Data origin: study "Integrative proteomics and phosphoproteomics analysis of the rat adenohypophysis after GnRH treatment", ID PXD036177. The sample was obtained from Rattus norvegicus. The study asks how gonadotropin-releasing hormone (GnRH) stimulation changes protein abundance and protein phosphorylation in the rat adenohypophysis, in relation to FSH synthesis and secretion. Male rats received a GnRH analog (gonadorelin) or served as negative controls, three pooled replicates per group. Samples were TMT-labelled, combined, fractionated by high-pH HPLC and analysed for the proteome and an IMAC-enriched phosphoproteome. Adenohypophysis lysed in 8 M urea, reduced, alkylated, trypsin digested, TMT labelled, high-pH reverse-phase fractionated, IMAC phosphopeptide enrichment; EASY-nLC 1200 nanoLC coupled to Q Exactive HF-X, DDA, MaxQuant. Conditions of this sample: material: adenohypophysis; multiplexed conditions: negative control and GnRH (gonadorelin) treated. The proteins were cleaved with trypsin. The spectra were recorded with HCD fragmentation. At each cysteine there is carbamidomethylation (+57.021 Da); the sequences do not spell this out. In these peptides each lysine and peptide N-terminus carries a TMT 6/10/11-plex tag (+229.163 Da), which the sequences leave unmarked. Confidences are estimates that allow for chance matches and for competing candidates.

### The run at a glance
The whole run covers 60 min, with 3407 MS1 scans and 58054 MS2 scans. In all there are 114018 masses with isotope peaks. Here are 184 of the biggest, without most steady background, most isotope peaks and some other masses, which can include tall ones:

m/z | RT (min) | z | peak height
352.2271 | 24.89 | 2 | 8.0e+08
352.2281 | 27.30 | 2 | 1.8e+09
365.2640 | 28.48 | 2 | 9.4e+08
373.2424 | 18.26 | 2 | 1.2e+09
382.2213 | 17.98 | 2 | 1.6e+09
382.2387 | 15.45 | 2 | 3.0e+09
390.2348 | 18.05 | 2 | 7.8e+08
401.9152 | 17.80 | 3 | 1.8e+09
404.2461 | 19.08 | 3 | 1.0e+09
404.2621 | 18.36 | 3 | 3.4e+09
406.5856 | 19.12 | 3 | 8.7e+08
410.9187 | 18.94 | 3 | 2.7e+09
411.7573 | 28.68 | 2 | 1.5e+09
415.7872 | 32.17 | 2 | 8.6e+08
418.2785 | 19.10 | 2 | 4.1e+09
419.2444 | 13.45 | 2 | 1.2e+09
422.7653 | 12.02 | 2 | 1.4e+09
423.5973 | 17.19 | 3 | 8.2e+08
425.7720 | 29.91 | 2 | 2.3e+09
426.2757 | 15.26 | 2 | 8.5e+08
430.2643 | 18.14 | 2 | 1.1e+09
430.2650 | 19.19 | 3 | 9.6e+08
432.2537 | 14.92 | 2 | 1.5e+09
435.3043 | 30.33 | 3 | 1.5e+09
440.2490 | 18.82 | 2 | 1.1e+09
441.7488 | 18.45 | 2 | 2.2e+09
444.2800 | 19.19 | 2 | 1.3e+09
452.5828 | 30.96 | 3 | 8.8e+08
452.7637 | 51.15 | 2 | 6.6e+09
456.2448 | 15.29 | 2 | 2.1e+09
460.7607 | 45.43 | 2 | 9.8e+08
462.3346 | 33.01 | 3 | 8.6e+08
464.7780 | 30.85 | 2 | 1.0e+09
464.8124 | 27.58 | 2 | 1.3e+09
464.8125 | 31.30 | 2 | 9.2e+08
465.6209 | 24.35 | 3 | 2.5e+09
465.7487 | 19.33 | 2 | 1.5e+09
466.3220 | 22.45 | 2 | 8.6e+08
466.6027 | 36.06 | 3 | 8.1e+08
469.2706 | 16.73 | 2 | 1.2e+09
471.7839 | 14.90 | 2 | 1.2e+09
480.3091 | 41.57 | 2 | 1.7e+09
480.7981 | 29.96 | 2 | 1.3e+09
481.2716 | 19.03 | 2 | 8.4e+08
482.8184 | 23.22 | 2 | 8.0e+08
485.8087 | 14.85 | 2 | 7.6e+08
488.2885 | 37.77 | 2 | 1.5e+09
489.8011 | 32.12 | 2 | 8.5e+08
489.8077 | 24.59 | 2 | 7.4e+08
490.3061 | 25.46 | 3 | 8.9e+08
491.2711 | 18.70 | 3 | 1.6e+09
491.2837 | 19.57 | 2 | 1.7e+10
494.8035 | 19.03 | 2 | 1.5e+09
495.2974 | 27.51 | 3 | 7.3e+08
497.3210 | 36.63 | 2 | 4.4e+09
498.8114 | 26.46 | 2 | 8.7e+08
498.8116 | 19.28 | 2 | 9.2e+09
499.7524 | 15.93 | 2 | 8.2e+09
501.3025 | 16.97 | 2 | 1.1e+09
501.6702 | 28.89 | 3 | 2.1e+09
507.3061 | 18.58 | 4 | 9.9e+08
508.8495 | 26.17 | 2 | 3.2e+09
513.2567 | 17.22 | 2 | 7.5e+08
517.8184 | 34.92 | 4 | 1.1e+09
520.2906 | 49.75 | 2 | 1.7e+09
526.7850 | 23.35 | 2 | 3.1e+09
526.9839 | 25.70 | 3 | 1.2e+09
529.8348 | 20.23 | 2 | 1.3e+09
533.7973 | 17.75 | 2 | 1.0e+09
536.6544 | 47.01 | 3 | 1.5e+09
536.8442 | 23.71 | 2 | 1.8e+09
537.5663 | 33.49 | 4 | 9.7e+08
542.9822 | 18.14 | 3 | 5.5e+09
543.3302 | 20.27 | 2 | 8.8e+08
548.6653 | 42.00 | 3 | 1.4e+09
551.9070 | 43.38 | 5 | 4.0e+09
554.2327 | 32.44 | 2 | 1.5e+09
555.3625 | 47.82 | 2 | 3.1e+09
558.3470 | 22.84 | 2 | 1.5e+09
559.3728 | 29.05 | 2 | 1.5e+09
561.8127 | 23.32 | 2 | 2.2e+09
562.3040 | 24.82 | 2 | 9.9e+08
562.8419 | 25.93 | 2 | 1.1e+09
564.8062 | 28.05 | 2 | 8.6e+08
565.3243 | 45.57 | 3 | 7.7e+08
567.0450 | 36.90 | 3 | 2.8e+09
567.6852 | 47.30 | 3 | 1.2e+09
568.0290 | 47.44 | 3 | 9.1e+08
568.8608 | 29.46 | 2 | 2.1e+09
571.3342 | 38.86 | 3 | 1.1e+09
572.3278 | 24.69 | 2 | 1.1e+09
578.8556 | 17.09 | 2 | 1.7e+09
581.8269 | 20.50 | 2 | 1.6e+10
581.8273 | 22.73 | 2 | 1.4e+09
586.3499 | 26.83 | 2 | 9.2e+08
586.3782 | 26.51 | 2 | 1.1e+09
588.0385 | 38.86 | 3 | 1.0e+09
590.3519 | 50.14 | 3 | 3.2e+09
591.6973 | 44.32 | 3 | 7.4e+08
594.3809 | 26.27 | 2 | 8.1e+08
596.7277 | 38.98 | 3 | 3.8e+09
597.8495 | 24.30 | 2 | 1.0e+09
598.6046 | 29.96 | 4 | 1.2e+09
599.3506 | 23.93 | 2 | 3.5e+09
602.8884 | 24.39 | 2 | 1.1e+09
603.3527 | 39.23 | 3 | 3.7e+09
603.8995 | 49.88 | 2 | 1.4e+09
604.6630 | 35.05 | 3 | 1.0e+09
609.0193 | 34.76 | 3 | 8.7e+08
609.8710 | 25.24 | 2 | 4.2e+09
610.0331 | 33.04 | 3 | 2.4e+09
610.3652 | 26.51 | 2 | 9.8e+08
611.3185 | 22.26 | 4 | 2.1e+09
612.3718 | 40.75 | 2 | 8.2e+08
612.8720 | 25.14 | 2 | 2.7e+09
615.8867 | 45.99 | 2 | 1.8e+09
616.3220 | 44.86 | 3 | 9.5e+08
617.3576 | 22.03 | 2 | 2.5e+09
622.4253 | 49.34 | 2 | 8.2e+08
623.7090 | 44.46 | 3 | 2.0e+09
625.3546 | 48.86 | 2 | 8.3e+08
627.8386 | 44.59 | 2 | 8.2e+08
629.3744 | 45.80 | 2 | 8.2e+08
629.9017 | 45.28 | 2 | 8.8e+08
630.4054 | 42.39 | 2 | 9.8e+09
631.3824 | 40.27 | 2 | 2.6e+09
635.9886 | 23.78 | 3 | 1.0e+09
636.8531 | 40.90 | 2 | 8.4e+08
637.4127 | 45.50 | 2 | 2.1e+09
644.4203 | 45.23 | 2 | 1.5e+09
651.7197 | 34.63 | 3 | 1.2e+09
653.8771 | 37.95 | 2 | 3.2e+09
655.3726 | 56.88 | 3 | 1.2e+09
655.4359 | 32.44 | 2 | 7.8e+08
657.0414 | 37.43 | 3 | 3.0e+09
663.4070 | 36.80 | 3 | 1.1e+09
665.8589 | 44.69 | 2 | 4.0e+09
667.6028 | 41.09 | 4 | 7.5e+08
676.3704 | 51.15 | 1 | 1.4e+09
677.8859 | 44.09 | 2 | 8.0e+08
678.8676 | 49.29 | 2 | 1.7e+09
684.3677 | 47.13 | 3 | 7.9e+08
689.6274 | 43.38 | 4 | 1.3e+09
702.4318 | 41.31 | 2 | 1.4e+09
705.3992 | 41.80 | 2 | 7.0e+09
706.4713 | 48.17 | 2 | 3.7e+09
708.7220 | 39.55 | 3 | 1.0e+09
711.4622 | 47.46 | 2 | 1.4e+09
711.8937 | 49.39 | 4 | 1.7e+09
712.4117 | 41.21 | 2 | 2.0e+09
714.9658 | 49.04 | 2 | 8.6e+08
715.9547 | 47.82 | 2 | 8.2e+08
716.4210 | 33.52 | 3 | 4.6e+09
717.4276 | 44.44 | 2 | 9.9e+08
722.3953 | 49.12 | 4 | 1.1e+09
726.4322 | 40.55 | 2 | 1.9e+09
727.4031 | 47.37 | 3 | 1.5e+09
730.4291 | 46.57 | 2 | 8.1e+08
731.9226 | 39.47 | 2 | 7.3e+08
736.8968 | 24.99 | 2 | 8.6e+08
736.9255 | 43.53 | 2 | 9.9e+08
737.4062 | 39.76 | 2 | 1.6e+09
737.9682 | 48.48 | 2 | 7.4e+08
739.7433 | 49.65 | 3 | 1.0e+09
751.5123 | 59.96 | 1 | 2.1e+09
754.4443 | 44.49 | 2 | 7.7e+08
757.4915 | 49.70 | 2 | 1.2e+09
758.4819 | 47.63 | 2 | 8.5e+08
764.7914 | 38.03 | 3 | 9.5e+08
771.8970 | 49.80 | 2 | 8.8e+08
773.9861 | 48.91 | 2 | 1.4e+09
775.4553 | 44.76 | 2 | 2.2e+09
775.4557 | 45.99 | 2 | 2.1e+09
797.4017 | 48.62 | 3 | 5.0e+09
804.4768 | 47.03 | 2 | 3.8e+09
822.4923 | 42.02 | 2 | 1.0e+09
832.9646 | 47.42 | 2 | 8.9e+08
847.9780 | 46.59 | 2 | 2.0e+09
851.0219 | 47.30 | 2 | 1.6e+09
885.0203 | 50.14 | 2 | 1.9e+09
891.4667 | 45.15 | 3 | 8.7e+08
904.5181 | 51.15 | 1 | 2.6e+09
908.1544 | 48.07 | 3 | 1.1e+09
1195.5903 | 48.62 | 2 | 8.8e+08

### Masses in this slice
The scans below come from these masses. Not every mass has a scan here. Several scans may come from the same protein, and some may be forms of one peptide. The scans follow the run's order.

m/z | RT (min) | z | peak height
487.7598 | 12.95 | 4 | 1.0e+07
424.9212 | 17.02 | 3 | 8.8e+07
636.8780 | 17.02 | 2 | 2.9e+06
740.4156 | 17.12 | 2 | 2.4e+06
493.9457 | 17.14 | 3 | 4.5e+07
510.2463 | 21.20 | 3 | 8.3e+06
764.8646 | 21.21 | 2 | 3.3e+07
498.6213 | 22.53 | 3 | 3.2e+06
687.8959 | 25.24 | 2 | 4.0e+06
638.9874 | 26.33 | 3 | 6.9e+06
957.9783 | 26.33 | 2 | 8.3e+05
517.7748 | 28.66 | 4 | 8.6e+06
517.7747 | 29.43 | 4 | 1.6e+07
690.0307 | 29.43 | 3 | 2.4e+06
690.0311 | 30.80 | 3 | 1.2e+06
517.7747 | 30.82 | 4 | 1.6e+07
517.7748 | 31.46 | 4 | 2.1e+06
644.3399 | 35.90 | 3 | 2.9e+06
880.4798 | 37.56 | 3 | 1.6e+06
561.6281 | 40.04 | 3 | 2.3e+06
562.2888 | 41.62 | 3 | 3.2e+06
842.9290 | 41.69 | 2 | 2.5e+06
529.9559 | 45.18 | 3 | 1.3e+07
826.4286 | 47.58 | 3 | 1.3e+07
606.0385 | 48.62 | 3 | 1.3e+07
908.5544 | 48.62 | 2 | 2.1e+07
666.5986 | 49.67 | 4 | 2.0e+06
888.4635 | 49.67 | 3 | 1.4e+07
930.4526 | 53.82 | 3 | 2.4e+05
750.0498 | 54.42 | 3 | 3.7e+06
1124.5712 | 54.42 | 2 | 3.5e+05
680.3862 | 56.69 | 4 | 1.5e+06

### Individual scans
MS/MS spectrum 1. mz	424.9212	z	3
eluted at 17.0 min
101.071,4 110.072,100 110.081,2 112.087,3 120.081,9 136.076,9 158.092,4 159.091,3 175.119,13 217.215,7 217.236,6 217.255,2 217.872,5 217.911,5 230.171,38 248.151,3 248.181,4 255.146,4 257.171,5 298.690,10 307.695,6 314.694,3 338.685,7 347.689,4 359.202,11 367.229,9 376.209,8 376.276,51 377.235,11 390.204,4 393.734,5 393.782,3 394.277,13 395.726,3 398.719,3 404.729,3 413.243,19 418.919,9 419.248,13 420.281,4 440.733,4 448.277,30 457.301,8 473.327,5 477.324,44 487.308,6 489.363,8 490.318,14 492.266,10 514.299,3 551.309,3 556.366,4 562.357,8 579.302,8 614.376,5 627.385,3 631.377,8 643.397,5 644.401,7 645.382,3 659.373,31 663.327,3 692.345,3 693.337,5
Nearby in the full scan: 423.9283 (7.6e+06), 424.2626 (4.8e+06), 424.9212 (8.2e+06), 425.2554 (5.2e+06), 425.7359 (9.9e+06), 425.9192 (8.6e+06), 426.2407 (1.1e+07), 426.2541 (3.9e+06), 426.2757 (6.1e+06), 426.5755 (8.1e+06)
Identified fragments: 376.28 y1 +K, 477.32 y2 +T, 307.70 y3^2 +H, 413.24 y5^2 +PN, 377.24 b1 +F, 448.28 b2 +A, 659.37 b4 +PN, 398.72 b5^2 +H, 298.69 y3-18^2, 404.73 y5-17^2, 390.20 b5-17^2, 440.73 b6-17^2, 420.28 a2, 631.38 a4, 418.92 prec-18^3, 419.25 prec-17^3, 110.07 imm(H), 120.08 imm(F), 230.17 tag ion
Putative peptide: FAPNHTK
Posterior probability: 0.98

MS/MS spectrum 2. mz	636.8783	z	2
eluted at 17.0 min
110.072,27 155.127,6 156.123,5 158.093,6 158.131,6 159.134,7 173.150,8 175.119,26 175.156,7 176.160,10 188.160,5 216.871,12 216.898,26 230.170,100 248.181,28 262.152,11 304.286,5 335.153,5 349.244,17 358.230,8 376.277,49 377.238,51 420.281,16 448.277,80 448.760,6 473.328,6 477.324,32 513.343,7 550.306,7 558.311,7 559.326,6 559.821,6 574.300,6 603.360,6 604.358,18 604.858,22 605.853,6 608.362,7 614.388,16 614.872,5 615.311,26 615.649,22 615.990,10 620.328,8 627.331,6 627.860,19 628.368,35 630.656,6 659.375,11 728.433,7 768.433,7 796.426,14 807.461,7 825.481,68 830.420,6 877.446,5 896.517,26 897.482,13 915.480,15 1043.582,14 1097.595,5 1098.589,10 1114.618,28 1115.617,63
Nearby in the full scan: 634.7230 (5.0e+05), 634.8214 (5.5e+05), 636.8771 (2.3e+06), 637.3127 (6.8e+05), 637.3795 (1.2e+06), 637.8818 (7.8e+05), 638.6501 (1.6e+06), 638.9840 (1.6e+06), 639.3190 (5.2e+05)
The same neutral mass as scan 1, in a different charge state and at about the same time. Recurring here: scan 1's b1, b2, b4, y1 and y2.
Identified fragments: 376.28 y1 +K, 477.32 y2 +T, 614.39 y3 +H, 728.43 y4 +N, 825.48 y5 +P, 896.52 y6 +A, 448.76 y6^2, 377.24 b1 +F, 448.28 b2 +A, 659.38 b4 +PN, 796.43 b5 +H, 897.48 b6 +T, 807.46 y5-18, 349.24 a1, 420.28 a2, 768.43 a5, 628.37 prec-17^2, 110.07 imm(H), 230.17 tag ion
Putative peptide: FAPNHTK
Posterior probability: 0.99

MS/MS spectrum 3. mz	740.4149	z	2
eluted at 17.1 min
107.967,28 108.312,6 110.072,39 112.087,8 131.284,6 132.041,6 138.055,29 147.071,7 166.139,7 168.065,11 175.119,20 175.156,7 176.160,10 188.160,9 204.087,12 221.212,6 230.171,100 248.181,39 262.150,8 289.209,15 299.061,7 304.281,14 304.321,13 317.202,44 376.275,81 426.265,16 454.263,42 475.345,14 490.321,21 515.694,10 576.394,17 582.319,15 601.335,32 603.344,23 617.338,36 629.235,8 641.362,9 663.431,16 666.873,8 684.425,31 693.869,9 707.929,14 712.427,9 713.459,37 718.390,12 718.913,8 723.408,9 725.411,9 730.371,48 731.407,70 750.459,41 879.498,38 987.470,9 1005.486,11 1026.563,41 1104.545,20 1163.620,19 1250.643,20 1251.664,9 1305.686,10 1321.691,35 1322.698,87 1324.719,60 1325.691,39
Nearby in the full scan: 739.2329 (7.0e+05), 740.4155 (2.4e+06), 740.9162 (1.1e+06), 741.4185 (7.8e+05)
Identified fragments: 376.28 y1 +K, 475.35 y2 +V, 576.39 y3 +T, 663.43 y4 +S, 750.46 y5 +S, 879.50 y6 +E, 1026.56 y7 +F, 1163.62 y8 +H, 582.32 y8^2, 317.20 b1 +S, 454.26 b2 +H, 601.34 b3 +F, 730.37 b4 +E, 1005.49 b7 +SST, 1104.55 b8 +V, 987.47 b7-18, 289.21 a1, 426.27 a2, 731.41 prec-18^2, 110.07 imm(H), 230.17 tag ion
Putative peptide: SHFESSTVK
Posterior probability: 0.99

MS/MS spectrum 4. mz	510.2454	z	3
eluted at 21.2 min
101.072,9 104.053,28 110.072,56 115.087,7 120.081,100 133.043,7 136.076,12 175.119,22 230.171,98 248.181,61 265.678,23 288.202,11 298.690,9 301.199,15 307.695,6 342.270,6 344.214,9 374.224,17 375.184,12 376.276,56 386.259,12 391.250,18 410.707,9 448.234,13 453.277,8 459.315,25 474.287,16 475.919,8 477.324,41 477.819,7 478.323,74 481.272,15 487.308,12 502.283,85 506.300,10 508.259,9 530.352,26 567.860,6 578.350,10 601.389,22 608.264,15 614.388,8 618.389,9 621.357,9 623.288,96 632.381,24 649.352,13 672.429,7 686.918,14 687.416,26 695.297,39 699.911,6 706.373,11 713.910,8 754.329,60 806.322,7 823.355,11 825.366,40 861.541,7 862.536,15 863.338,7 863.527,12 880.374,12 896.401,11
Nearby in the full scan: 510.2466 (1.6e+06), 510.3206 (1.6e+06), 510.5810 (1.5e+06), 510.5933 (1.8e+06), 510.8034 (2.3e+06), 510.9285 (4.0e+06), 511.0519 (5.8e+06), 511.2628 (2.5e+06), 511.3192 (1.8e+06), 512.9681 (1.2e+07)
Identified fragments: 175.12 y1 +R, 288.20 y2 +L, 448.23 y3 +C, 608.26 y4 +C, 695.30 y5 +S, 823.36 y6 +Q, 880.37 y7 +G, 374.22 b2 +GS, 502.28 b3 +Q, 649.35 b4 +F, 706.37 b5 +G, 806.32 y6-17, 474.29 a3, 621.36 a4, 101.07 imm(Q), 120.08 imm(F), 133.04 imm(C(cam)), 230.17 tag ion
Putative peptide: GSQFGQSCCLR
Posterior probability: 0.99

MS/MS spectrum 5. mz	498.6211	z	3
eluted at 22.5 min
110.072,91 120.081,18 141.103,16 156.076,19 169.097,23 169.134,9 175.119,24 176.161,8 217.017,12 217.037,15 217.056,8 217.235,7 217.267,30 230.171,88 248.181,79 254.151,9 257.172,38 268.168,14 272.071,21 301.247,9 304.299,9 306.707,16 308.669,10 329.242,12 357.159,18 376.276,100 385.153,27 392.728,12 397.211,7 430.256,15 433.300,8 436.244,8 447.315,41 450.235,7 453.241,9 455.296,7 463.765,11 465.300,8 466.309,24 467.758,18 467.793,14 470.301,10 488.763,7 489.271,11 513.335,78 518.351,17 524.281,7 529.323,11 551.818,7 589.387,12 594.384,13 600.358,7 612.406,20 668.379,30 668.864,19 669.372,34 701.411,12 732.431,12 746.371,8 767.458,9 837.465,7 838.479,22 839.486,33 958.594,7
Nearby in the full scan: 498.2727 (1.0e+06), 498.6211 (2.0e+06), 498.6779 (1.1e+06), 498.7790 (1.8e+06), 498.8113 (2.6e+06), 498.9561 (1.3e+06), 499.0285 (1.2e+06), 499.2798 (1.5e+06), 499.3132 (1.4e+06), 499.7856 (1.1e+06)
Identified fragments: 376.28 y1 +K, 447.32 y2 +A, 518.35 y3 +A, 589.39 y4 +A, 308.67 b3^2 +DRD, 453.24 b6^2 +FAA, 488.76 b7^2 +A, 524.28 b8^2 +A, 746.37 b4-17, 120.08 imm(F), 230.17 tag ion
Putative peptide: DRDFAAAAAK
Posterior probability: 0.99

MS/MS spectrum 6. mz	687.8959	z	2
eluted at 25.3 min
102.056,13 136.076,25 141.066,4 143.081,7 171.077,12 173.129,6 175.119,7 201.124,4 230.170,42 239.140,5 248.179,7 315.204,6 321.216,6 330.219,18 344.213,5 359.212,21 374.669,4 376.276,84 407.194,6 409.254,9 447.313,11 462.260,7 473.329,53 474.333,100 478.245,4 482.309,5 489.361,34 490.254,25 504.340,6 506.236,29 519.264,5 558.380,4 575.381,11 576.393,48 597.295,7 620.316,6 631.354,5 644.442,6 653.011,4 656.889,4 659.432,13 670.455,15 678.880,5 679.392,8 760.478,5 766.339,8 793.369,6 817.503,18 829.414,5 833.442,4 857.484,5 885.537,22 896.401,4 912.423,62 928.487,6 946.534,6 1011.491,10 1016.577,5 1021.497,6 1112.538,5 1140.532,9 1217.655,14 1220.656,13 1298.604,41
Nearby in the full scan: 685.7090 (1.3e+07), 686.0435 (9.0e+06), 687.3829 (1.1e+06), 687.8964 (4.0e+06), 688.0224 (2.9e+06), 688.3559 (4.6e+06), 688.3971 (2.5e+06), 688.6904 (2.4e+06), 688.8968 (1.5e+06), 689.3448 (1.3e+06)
Identified fragments: 376.28 y1 +K, 447.31 y2 +A, 885.54 y6, 1016.58 y7 +M, 359.21 b1 +E, 490.25 b2 +M, 829.41 b5 +PQN, 462.26 a2, 102.06 imm(E), 230.17 tag ion
Putative peptide: EMPQNVAK
Posterior probability: 0.99

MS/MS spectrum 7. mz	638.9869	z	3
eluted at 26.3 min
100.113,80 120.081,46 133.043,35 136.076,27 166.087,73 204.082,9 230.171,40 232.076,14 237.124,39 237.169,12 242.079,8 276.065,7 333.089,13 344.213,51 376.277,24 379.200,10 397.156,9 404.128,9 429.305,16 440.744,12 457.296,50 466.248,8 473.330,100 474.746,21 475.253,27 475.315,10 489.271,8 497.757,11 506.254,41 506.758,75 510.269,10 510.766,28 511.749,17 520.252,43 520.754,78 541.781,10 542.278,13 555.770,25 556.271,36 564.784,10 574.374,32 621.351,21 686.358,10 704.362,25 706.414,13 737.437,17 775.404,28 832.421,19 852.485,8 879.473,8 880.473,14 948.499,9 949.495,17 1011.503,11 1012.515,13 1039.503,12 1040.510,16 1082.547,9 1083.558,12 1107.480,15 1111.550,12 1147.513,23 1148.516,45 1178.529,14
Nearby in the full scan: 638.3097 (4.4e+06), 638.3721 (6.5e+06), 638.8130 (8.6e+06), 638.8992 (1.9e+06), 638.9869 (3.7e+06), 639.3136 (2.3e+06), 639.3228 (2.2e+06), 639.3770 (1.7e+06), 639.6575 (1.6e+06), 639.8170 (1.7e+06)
Identified fragments: 376.28 y1 +K, 473.33 y2 +P, 237.17 y2^2, 574.37 y3 +T, 737.44 y4 +Y, 542.28 y7^2 +CDA, 489.27 b2 +CV, 704.36 b5 +GGT, 775.40 b6 +A, 832.42 b7 +G, 1107.48 b9 +CD, 1178.53 b10 +A, 686.36 b5-18, 333.09 internal-GCD, 404.13 internal-AGCD, 133.04 imm(C(cam)), 136.08 imm(Y), 230.17 tag ion
Putative peptide: CVGGTAGCDAYTPK
Posterior probability: 0.99

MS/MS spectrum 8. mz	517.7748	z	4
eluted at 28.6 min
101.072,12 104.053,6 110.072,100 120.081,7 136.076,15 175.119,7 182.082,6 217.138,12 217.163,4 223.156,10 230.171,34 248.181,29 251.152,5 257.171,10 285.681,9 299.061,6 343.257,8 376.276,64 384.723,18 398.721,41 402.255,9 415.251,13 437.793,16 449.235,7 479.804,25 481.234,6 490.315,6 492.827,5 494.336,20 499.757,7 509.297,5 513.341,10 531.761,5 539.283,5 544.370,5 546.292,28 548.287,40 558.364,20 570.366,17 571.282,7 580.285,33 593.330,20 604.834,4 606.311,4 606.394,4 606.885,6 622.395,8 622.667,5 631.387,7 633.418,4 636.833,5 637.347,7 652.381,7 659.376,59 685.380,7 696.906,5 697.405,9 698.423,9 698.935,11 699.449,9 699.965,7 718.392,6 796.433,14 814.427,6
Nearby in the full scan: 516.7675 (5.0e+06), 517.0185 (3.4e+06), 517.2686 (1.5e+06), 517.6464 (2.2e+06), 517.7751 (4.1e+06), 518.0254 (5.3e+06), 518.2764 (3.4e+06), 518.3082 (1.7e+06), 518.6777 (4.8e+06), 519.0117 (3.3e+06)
Identified fragments: 376.28 y1 +K, 513.34 y2 +H, 257.17 y2^2, 285.68 y3^2 +G, 685.38 y4 +N(+0.98), 814.43 y5 +E, 481.23 y6^2 +M(+15.99), 531.76 y7^2 +T, 580.29 y8^2 +P, 636.83 y9^2 +I, 415.25 b2 +GQ, 546.29 b3 +M, 659.38 b4 +L, 796.43 b5 +H, 398.72 b5^2, 449.24 y6-64^2, 499.76 y7-64^2, 548.29 y8-64^2, 571.28 y8-18^2, 223.16 internal-LH-28, 251.15 internal-LH, 101.07 imm(Q), 104.05 imm(M), 110.07 imm(H), 230.17 tag ion
Putative peptide: GQMLHIPTM(+15.99)EN(+0.98)GHK
Posterior probability: 0.98

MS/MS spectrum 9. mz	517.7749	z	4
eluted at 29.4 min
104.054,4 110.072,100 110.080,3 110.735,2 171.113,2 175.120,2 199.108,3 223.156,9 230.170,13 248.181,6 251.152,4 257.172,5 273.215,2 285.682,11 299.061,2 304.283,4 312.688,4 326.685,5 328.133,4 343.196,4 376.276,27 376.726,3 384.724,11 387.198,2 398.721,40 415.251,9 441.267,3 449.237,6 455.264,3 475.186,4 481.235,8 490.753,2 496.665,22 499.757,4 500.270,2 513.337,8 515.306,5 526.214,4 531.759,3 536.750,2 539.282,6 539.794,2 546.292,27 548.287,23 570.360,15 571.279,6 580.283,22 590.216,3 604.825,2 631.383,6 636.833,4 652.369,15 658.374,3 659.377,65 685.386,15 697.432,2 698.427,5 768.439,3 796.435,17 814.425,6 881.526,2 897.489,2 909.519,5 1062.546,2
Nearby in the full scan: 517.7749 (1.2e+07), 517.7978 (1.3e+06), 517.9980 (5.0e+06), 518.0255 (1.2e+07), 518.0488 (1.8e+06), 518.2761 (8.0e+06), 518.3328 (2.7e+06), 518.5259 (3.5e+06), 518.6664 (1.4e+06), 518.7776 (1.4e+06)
The same precursor as scan 8. Shared peaks include that scan's y2^2, y3^2, y4, y5, y6^2, y7^2, y8^2 and y9^2.
Identified fragments: 376.28 y1 +K, 513.34 y2 +H, 257.17 y2^2, 570.36 y3 +G, 285.68 y3^2, 685.39 y4 +N(+0.98), 343.20 y4^2, 814.43 y5 +E, 481.24 y6^2 +M(+15.99), 531.76 y7^2 +T, 580.28 y8^2 +P, 636.83 y9^2 +I, 415.25 b2 +GQ, 546.29 b3 +M, 659.38 b4 +L, 796.44 b5 +H, 398.72 b5^2, 909.52 b6 +I, 455.26 b6^2, 449.24 y6-64^2, 499.76 y7-64^2, 548.29 y8-64^2, 571.28 y8-18^2, 604.83 y9-64^2, 631.38 a4, 768.44 a5, 881.53 a6, 171.11 internal-PT-28, 199.11 internal-PT, 223.16 internal-LH-28, 251.15 internal-LH, 475.19 internal-PTM(+15.99)E, 590.22 internal-PTM(+15.99)EN(+0.98), 104.05 imm(M), 110.07 imm(H), 230.17 tag ion
Putative peptide: GQMLHIPTM(+15.99)EN(+0.98)GHK
Posterior probability: 0.99

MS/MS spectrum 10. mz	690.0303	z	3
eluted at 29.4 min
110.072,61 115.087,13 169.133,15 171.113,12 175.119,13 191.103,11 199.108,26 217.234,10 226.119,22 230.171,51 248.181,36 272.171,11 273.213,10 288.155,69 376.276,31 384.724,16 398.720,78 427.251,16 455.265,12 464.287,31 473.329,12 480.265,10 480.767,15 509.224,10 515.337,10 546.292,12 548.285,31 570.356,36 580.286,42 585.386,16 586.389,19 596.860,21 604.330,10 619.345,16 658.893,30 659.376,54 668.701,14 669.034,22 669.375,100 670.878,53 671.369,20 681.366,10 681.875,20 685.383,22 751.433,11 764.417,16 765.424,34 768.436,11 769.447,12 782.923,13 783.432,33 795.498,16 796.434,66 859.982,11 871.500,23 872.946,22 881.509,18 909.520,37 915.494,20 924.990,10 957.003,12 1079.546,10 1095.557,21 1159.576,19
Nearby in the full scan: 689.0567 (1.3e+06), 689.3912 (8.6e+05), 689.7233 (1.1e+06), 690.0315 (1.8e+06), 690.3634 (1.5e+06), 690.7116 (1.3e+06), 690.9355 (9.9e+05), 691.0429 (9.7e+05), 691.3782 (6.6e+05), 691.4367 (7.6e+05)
Same neutral mass as scan 8, in a different charge state. The peaks in common include that scan's b3, b4, b5, b5^2, y1, y4 and y8^2.
Identified fragments: 376.28 y1 +K, 570.36 y3 +GH, 685.38 y4 +N(+0.98), 1159.58 y8, 580.29 y8^2, 546.29 b3 +GQM, 659.38 b4 +L, 796.43 b5 +H, 398.72 b5^2, 909.52 b6 +I, 455.27 b6^2, 548.29 y8-64^2, 768.44 a5, 668.70 prec-64^3, 110.07 imm(H), 230.17 tag ion, 669.03 prec-64^3 13C
Putative peptide: GQMLHIPTM(+15.99)EN(+0.98)GHK
Posterior probability: 0.90
Alternative assignments: GQMLHIP(+15.99)TMEN(+0.98)GHK, probability 0.05

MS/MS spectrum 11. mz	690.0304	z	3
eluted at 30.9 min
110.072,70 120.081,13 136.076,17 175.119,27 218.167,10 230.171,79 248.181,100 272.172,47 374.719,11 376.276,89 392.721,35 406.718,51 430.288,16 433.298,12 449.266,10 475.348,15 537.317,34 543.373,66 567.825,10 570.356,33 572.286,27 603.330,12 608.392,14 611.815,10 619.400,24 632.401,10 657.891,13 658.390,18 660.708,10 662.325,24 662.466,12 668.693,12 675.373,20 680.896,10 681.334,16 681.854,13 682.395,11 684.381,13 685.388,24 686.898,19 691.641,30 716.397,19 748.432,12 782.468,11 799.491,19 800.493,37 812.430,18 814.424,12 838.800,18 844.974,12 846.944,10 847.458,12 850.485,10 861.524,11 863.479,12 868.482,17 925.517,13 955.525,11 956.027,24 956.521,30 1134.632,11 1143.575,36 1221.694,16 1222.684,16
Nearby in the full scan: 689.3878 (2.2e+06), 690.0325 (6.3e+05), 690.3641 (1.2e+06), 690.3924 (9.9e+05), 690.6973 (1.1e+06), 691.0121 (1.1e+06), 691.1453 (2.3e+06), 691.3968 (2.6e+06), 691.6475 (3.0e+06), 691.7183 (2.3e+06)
Same precursor as scan 10. A modification may sit on another residue here, which would move the fragments between the two sites. Shared peaks include scan 10's y1, y3 and y4.
Identified fragments: 376.28 y1 +K, 570.36 y3 +GH, 685.39 y4 +N(+0.98), 814.42 y5 +E, 1143.58 y8 +PTM, 572.29 y8^2, 675.37 b4, 812.43 b5 +H, 406.72 b5^2, 925.52 b6 +I, 748.43 b5-64, 668.69 prec-64^3, 110.07 imm(H), 230.17 tag ion
Putative peptide: GQM(+15.99)LHIPTMEN(+0.98)GHK
Posterior probability: 0.99

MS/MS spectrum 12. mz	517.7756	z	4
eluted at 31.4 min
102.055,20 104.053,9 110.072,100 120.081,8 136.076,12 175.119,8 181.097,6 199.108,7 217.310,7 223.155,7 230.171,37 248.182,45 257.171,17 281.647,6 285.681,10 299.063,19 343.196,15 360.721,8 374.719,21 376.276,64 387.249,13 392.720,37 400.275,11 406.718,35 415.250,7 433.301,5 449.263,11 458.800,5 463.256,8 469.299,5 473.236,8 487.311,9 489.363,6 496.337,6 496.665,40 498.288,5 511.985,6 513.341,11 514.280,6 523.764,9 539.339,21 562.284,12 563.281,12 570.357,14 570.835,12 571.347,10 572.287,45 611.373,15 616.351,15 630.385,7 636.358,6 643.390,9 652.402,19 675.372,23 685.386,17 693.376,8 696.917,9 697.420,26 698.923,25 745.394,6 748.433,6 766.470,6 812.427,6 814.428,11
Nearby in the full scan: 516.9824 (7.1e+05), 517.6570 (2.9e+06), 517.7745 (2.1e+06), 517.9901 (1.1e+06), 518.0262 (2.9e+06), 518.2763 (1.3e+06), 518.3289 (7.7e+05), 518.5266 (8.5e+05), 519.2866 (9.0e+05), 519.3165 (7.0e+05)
Same precursor as scan 9, but 2 min later. A modification may sit on another residue here, which would move the fragments between the two sites. Recurring here: scan 9's y1, y2, y2^2, y3, y3^2, y4, y4^2 and y5.
Identified fragments: 376.28 y1 +K, 513.34 y2 +H, 257.17 y2^2, 570.36 y3 +G, 285.68 y3^2, 685.39 y4 +N(+0.98), 343.20 y4^2, 814.43 y5 +E, 473.24 y6^2 +M, 523.76 y7^2 +T, 572.29 y8^2 +P, 415.25 b2 +GQ, 562.28 b3 +M(+15.99), 675.37 b4 +L, 812.43 b5 +H, 406.72 b5^2, 463.26 b6^2 +I, 563.28 y8-18^2, 745.39 y11-17^2, 498.29 b3-64, 611.37 b4-64, 748.43 b5-64, 181.10 internal-PT-18, 199.11 internal-PT, 102.06 imm(E), 104.05 imm(M), 110.07 imm(H), 230.17 tag ion
Putative peptide: GQM(+15.99)LHIPTMEN(+0.98)GHK
Posterior probability: 0.99

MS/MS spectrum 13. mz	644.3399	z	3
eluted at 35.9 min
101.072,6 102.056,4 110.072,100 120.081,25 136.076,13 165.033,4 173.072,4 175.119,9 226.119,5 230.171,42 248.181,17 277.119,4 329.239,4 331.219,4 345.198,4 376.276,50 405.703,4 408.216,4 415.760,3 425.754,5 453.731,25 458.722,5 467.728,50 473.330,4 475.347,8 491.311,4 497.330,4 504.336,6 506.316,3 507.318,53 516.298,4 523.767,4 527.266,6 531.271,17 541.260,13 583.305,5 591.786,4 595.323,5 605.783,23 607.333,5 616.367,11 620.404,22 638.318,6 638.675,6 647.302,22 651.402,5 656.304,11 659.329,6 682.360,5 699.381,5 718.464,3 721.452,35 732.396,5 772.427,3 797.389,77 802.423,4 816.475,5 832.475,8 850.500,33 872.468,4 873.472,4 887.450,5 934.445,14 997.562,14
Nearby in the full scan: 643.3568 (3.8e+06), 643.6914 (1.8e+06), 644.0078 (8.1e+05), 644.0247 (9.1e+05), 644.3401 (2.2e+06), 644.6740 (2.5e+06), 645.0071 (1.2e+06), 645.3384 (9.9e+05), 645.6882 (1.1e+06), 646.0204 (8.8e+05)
Identified fragments: 376.28 y1 +K, 507.32 y2 +M, 620.40 y3 +I, 721.45 y4 +T, 850.50 y5 +E, 425.75 y5^2, 997.56 y6 +F, 331.22 b1 +T, 595.32 b3 +YT, 682.36 b4 +S, 797.39 b5 +D, 934.45 b6 +H, 467.73 b6^2, 541.26 b7^2 +F, 605.78 b8^2 +E, 656.30 b9^2 +T, 832.48 y5-18, 458.72 b6-18^2, 647.30 b9-18^2, 277.12 internal-FE, 102.06 imm(E), 110.07 imm(H), 120.08 imm(F), 136.08 imm(Y), 230.17 tag ion
Putative peptide: TYTSDHFETIMK
Posterior probability: 0.99

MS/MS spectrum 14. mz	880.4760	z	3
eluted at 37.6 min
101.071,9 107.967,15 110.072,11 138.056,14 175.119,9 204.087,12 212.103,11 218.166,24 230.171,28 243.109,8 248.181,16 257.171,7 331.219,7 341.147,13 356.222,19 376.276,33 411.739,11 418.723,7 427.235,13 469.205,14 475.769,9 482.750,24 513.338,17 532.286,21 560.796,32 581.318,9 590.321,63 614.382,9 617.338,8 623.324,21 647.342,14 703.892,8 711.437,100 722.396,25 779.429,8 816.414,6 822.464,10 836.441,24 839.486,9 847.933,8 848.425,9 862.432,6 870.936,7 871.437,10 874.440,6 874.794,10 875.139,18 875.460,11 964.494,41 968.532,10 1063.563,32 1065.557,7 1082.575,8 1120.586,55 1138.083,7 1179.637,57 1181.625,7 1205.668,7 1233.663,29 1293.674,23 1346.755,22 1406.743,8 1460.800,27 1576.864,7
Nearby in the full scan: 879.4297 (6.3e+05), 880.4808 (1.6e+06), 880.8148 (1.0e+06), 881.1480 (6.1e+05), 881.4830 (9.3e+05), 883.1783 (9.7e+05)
Identified fragments: 376.28 y1 +K, 513.34 y2 +H, 257.17 y2^2, 614.38 y3 +T, 711.44 y4 +P, 356.22 y4^2, 839.49 y5 +Q, 968.53 y6 +E, 1082.58 y7 +N, 1179.64 y8 +P, 590.32 y8^2, 1293.67 y9 +N, 647.34 y9^2, 1406.74 y10 +L, 703.89 y10^2, 1576.86 y12 +GI, 331.22 b1 +T, 623.32 b3 +YE, 722.40 b4 +V, 836.44 b5 +N, 964.49 b6 +Q, 1063.56 b7 +V, 1120.59 b8 +G, 1233.66 b9 +I, 1346.76 b10 +L, 1460.80 b11 +N, 822.46 y5-17, 411.74 y5-17^2, 475.77 y6-18^2, 1065.56 y7-17, 581.32 y8-18^2, 1205.67 a9, 874.79 prec-17^3, 212.10 internal-NP, 243.11 internal-NQ, 341.15 internal-PNE, 469.21 internal-PNEQ, 101.07 imm(Q), 110.07 imm(H), 230.17 tag ion
Putative peptide: TYEVNQVGILNPNEQPTHK
Posterior probability: 0.99

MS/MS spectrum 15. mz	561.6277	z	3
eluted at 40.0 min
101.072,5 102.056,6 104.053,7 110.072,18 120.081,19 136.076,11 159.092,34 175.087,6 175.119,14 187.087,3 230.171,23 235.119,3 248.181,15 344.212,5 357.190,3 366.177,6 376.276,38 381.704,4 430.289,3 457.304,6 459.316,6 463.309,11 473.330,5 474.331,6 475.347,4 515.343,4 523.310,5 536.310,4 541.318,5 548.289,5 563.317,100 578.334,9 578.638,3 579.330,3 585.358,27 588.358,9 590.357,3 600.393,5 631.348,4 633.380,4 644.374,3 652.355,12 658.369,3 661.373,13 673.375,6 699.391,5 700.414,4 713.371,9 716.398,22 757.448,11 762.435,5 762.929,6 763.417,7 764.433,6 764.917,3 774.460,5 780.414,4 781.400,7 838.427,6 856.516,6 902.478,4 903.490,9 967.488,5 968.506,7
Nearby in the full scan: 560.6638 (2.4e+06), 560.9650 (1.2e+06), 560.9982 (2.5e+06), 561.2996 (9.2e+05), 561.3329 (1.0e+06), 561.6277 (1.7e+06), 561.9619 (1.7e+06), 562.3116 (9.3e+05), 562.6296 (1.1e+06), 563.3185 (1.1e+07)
Identified fragments: 376.28 y1 +K, 523.31 y2 +M(+15.99), 652.36 y3 +E, 781.40 y4 +E, 967.49 y5 +W, 344.21 b1 +N, 457.30 b2 +L, 585.36 b3 +Q, 716.40 b4 +M, 902.48 b5 +W, 459.32 y2-64, 588.36 y3-64, 101.07 imm(Q), 102.06 imm(E), 104.05 imm(M), 159.09 imm(W), 230.17 tag ion
Putative peptide: NLQMWEEM(+15.99)K
Posterior probability: 0.99

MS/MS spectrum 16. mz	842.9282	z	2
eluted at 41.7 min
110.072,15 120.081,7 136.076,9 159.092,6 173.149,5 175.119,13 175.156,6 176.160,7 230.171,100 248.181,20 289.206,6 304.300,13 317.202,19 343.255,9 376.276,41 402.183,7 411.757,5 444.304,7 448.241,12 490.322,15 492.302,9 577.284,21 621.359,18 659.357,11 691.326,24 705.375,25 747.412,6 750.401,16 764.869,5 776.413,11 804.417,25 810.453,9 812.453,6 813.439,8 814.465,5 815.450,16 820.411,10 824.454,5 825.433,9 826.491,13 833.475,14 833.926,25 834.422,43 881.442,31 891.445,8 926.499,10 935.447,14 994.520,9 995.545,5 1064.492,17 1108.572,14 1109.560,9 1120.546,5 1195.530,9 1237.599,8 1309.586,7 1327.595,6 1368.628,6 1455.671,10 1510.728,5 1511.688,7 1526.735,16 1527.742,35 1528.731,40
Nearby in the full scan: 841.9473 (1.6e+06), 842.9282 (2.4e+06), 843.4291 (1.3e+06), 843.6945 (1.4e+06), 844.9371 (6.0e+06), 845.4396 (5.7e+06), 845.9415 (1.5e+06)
Identified fragments: 376.28 y1 +K, 490.32 y2 +N, 621.36 y3 +M, 750.40 y4 +E, 881.44 y5 +M, 994.52 y6 +I, 1108.57 y7 +N, 1237.60 y8 +E, 1368.63 y9 +M, 317.20 b1 +S, 448.24 b2 +M, 577.28 b3 +E, 691.33 b4 +N, 804.42 b5 +I, 935.45 b6 +M, 1064.49 b7 +E, 1195.53 b8 +M, 1309.59 b9 +N, 289.21 a1, 776.41 a5, 833.93 prec-18^2, 834.42 prec-17^2, 230.17 tag ion
Putative peptide: SMENIMEMNK
Posterior probability: 0.99

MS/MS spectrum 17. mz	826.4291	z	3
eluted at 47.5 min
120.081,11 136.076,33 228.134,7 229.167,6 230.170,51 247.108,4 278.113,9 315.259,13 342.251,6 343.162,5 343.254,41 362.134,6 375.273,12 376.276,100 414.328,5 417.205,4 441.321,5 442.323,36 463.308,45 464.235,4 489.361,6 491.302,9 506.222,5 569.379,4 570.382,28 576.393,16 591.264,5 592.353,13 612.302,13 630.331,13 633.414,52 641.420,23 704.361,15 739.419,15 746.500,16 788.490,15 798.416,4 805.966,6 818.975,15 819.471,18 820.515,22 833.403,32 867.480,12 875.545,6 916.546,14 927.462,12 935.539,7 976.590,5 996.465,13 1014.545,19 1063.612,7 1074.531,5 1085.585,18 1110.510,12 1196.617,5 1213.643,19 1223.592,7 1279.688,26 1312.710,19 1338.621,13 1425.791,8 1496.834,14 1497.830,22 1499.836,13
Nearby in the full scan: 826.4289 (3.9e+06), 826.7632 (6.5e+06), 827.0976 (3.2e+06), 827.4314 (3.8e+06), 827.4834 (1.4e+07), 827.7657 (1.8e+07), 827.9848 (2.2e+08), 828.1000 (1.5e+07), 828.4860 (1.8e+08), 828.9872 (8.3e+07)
Identified fragments: 376.28 y1 +K, 463.31 y2 +S, 576.39 y3 +L, 633.41 y4 +G, 746.50 y5 +L, 875.55 y6 +E, 976.59 y7 +T, 704.36 b5, 833.40 b6 +E, 996.47 b7 +Y, 1110.51 b8 +N, 1223.59 b9 +L, 1338.62 b10 +D, 343.16 internal-NLD, 506.22 internal-YNLD, 136.08 imm(Y), 230.17 tag ion
Putative peptide: GSCGLEYNLDYTELGLSK
Posterior probability: 0.99

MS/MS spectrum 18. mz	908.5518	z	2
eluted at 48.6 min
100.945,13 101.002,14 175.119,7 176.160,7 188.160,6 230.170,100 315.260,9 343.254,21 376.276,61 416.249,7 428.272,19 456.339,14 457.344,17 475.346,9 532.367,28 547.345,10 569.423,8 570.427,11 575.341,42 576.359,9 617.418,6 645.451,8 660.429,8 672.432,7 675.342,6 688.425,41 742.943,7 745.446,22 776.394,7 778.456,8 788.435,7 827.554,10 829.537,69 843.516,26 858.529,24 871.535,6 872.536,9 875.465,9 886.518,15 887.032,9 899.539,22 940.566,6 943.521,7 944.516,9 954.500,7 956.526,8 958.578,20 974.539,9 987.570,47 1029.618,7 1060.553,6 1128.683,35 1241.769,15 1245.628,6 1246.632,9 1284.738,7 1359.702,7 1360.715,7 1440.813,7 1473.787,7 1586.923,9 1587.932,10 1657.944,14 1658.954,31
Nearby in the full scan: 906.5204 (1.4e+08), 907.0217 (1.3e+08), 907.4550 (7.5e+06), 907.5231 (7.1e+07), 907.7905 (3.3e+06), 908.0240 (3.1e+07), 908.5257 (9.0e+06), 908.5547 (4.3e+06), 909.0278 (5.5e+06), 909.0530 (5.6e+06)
Identified fragments: 376.28 y1 +K, 475.35 y2 +V, 532.37 y3 +G, 645.45 y4 +L, 829.54 y6 +PS, 958.58 y7 +E, 1128.68 y9 +GI, 1241.77 y10 +I, 428.27 b2 +PT, 575.34 b3 +F, 688.43 b4 +I, 745.45 b5 +G, 858.53 b6 +I, 987.57 b7 +E, 1284.74 b10 +PSL, 940.57 y7-18, 547.35 a3, 660.43 a4, 230.17 tag ion
Putative peptide: PTFIGIEPSLGVK
Posterior probability: 0.99

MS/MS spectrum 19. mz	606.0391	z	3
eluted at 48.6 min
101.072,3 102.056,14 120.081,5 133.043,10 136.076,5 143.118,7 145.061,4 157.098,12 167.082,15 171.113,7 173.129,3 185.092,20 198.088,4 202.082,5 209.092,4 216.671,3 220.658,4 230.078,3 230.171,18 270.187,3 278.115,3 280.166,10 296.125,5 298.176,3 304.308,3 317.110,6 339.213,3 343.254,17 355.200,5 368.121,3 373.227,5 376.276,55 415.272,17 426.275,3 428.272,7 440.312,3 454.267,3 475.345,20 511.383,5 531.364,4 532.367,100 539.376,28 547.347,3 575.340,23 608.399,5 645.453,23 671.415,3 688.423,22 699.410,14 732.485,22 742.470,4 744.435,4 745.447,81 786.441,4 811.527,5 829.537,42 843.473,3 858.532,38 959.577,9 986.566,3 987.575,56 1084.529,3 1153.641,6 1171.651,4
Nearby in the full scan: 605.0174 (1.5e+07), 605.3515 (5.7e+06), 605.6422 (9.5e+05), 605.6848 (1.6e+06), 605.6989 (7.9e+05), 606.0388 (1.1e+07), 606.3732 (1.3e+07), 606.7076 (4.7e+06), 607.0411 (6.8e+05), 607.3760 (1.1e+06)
Same neutral mass as scan 18, in a different charge state and at about the same time. The peaks in common include that scan's b5, b6, b7, y1, y2, y3, y4 and y6.
Identified fragments: 376.28 y1 +K, 475.35 y2 +V, 532.37 y3 +G, 645.45 y4 +L, 732.49 y5 +S, 829.54 y6 +P, 415.27 y6^2, 428.27 b2 +PT, 575.34 b3 +F, 688.42 b4 +I, 745.45 b5 +G, 858.53 b6 +I, 987.58 b7 +E, 1171.65 b9 +PS, 811.53 y6-18, 1153.64 b9-18, 547.35 a3, 959.58 a7, 143.12 internal-IG-28, 157.10 internal-GV, 167.08 internal-PS-18, 171.11 internal-IG, 185.09 internal-PS, 280.17 internal-PSL-18, 298.18 internal-PSL, 355.20 internal-PSLG, 454.27 internal-PSLGV, 102.06 imm(E), 120.08 imm(F), 230.17 tag ion
Putative peptide: PTFIGIEPSLGVK
Posterior probability: 0.99

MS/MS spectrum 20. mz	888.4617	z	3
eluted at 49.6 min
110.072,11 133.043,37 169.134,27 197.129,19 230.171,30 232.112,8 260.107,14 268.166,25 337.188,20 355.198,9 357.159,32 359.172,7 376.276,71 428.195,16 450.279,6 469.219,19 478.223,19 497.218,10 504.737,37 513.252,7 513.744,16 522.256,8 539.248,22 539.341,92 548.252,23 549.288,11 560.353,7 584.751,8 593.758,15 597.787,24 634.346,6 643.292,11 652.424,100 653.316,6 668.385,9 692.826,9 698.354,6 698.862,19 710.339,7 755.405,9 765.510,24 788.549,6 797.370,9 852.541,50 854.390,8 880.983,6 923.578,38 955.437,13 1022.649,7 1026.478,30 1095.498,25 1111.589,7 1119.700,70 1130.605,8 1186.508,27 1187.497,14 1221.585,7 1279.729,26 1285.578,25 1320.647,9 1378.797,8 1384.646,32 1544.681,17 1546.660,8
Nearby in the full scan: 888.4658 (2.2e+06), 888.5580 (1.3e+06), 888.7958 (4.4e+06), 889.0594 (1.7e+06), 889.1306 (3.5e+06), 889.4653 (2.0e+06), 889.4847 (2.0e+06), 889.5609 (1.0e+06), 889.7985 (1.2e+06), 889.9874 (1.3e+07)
Identified fragments: 376.28 y1 +K, 539.34 y2 +Y, 652.42 y3 +L, 765.51 y4 +I, 852.54 y5 +S, 923.58 y6 +A, 1022.65 y7 +V, 1119.70 y8 +P, 560.35 y8^2, 1279.73 y9 +C, 1378.80 y10 +V, 653.32 b3 +EM(+15.99)F, 710.34 b4 +G, 797.37 b5 +S, 854.39 b6 +G, 955.44 b7 +T, 1026.48 b8 +A, 1186.51 b9 +C, 1285.58 b10 +V, 1384.65 b11 +V, 1544.68 b12 +C, 1221.59 b10-64, 1320.65 b11-64, 169.13 internal-PV-28, 197.13 internal-PV, 232.11 internal-CV-28, 260.11 internal-CV, 268.17 internal-PVA, 355.20 internal-PVAS, 357.16 internal-VCP, 359.17 internal-CVV, 428.20 internal-CPVA, 133.04 imm(C(cam)), 230.17 tag ion
Putative peptide: EM(+15.99)FGSGTACVVCPVASILYK
Posterior probability: 0.99

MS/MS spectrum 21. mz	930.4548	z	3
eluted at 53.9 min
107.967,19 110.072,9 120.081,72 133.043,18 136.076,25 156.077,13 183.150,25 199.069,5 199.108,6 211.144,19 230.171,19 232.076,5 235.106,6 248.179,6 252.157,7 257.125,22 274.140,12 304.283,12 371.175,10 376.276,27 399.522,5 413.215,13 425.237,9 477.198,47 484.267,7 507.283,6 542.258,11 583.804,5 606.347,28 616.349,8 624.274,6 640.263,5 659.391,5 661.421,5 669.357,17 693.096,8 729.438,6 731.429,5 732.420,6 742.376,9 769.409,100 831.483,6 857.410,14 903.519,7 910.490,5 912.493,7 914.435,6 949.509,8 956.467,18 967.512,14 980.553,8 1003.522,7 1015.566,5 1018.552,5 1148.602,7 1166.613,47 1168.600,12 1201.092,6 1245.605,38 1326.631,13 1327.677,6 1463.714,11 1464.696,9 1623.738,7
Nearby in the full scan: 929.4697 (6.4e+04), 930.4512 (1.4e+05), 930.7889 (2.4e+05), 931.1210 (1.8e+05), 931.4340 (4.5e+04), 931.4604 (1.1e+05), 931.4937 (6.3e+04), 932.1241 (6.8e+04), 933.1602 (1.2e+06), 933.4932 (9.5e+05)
Identified fragments: 156.08 y1 +H, 257.13 y2 +T, 413.22 y4 +GV, 542.26 y5 +E, 742.38 y7 +SI, 857.41 y8 +D, 956.47 y9 +V, 1166.61 y11 +PI, 583.80 y11^2, 1326.63 y12 +C, 507.28 b2 +YN, 606.35 b3 +V, 769.41 b4 +Y, 967.51 b6 +PT, 1245.61 b8 +YD, 1463.71 b10 +FA, 1623.74 b11 +C, 1148.60 y11-18, 949.51 b6-18, 183.15 internal-PI-28, 199.11 internal-PT, 211.14 internal-PI, 232.08 internal-AC, 371.18 internal-CPI, 425.24 internal-PIVD, 477.20 internal-PTYD, 110.07 imm(H), 120.08 imm(F), 133.04 imm(C(cam)), 136.08 imm(Y), 230.17 tag ion
Putative peptide: YNVYPTYDFACPIVDSIEGVTH
Posterior probability: 0.99

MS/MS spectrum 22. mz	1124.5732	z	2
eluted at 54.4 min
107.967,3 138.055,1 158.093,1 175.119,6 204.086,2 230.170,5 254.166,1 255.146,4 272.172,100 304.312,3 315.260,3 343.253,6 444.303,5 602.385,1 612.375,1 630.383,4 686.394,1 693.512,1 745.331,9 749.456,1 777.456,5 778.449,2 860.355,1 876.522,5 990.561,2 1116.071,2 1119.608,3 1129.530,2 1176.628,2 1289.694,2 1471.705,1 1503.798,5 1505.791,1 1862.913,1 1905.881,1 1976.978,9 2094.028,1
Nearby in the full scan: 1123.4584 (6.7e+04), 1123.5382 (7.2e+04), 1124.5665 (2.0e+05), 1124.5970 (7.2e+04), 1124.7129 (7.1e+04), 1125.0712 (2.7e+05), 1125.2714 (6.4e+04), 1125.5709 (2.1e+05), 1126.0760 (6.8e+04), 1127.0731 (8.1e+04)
Identified fragments: 175.12 y1 +R, 272.17 y2 +P, 745.33 y6, 860.36 y7 +D, 1129.53 y10 +GLV, 1905.88 y16, 343.25 b1 +L, 444.30 b2 +T, 630.38 b3 +W, 777.46 b4 +F, 876.52 b5 +V, 990.56 b6 +N, 1119.61 b7 +E, 1176.63 b8 +G, 1503.80 b11 +LVD, 1976.98 b15, 158.09 y1-17, 255.15 y2-17, 612.38 b3-18, 315.26 a1, 602.39 a3, 749.46 a4, 230.17 tag ion
Putative peptide: LTWFVNEGLVDGWDDPR
Posterior probability: 0.99

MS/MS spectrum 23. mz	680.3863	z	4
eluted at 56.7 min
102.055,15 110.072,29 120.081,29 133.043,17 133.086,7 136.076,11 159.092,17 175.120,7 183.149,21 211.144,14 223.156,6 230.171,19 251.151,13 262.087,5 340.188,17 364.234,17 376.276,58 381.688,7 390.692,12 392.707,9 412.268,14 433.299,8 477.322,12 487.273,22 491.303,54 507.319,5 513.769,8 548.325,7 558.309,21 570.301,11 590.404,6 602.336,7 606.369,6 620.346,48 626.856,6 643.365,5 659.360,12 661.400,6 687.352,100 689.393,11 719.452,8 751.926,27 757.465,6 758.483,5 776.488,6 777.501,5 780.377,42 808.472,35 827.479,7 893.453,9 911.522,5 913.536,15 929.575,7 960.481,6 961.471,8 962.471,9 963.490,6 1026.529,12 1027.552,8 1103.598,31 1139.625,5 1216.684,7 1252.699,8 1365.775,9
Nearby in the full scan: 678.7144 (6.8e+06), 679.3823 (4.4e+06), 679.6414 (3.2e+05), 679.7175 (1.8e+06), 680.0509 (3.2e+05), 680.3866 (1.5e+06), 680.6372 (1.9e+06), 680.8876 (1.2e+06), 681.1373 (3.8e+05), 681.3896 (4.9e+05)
Identified fragments: 376.28 y1 +K, 491.30 y2 +D, 620.35 y3 +E, 780.38 y4 +C, 390.69 y4^2, 893.45 y5 +L, 1103.60 y7 +PL, 1216.68 y8 +L, 911.52 y13^2, 487.27 b3 +AAD, 558.31 b4 +A, 687.35 b5 +E, 1026.53 b8 +PLE, 1139.63 b9 +I, 1252.70 b10 +I, 1365.78 b11 +L, 751.93 b12^2 +H, 808.47 b13^2 +L, 913.54 b15^2 +PL, 602.34 y3-18, 381.69 y4-18^2, 659.36 a5, 183.15 internal-PL-28, 211.14 internal-PL, 223.16 internal-LH-28, 251.15 internal-LH, 340.19 internal-EPL, 364.23 internal-ILH, 477.32 internal-IILH, 102.06 imm(E), 110.07 imm(H), 133.04 imm(C(cam)), 230.17 tag ion
Putative peptide: AADAEPLEIILHLPLLCEDK
Posterior probability: 0.99

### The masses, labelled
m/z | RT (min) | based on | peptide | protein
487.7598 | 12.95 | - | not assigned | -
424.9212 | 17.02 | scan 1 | FAPNHTK | Epb41l3
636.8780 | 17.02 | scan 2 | FAPNHTK | Epb41l3
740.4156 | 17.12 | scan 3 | SHFESSTVK | Epb41l3
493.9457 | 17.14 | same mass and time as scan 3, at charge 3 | SHFESSTVK | Epb41l3
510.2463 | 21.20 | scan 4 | GSQFGQSCCLR | Eprs1
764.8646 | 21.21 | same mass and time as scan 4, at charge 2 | GSQFGQSCCLR | Eprs1
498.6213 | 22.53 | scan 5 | DRDFAAAAAK | Epb41l3
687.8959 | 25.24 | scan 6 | EMPQNVAK | Nova1
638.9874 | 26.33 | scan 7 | CVGGTAGCDAYTPK | Saraf
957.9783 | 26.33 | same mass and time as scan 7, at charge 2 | CVGGTAGCDAYTPK | Saraf
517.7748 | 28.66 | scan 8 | GQMLHIPTM(+15.99)EN(+0.98)GHK | Bcat1
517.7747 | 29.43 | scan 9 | GQMLHIPTM(+15.99)EN(+0.98)GHK | Bcat1
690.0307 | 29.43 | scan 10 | GQMLHIPTM(+15.99)EN(+0.98)GHK (site uncertain) | Bcat1
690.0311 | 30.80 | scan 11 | GQM(+15.99)LHIPTMEN(+0.98)GHK | Bcat1
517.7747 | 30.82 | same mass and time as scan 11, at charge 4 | GQM(+15.99)LHIPTMEN(+0.98)GHK | Bcat1
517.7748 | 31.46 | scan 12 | GQM(+15.99)LHIPTMEN(+0.98)GHK | Bcat1
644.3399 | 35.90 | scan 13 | TYTSDHFETIMK | Eprs1
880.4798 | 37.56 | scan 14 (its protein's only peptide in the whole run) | TYEVNQVGILNPNEQPTHK | Guf1 (rests on one peptide)
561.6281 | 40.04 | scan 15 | NLQMWEEM(+15.99)K | Eprs1
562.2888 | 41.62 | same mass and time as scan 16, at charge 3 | SMENIMEMNK | Dlg1
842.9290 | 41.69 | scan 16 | SMENIMEMNK | Dlg1
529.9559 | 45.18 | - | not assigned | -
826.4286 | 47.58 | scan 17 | GSCGLEYNLDYTELGLSK | Saraf
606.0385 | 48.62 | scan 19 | PTFIGIEPSLGVK | Bcat1
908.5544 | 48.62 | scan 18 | PTFIGIEPSLGVK | Bcat1
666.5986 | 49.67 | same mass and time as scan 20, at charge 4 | EM(+15.99)FGSGTACVVCPVASILYK | Bcat1
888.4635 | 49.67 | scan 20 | EM(+15.99)FGSGTACVVCPVASILYK | Bcat1
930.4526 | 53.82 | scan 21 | YNVYPTYDFACPIVDSIEGVTH | Eprs1
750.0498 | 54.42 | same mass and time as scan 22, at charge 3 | LTWFVNEGLVDGWDDPR | Eprs1
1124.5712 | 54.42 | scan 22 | LTWFVNEGLVDGWDDPR | Eprs1
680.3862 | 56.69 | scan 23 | AADAEPLEIILHLPLLCEDK | Snu13

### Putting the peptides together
- Scans 1, 2, 3 and 5: 3 peptides of Erythrocyte membrane protein band 4.1-like 3 (Epb41l3, A0A8I6AUN0). These scans cover residues 69-78, 258-264 and 784-792 of its 927 residues.
- Scans 4, 13, 15, 21 and 22: 5 peptides of Bifunctional glutamate/proline--tRNA ligase (Eprs1, A0A8I6GJ92). These scans cover residues 267-278, 319-327, 329-339, 371-392 and 438-454 of its 1519 residues.
- Scans 7 and 17: 2 peptides of Store-operated calcium entry-associated regulatory factor (Saraf, Q6AYN2). These scans cover residues 67-80 and 129-146 of its 334 residues.
- Scans 8, 9, 10, 11, 12, 18, 19 and 20: 3 peptides of Branched-chain-amino-acid aminotransferase, cytosolic (Bcat1, P54690). These scans cover residues 189-201 and 352-385 of its 411 residues.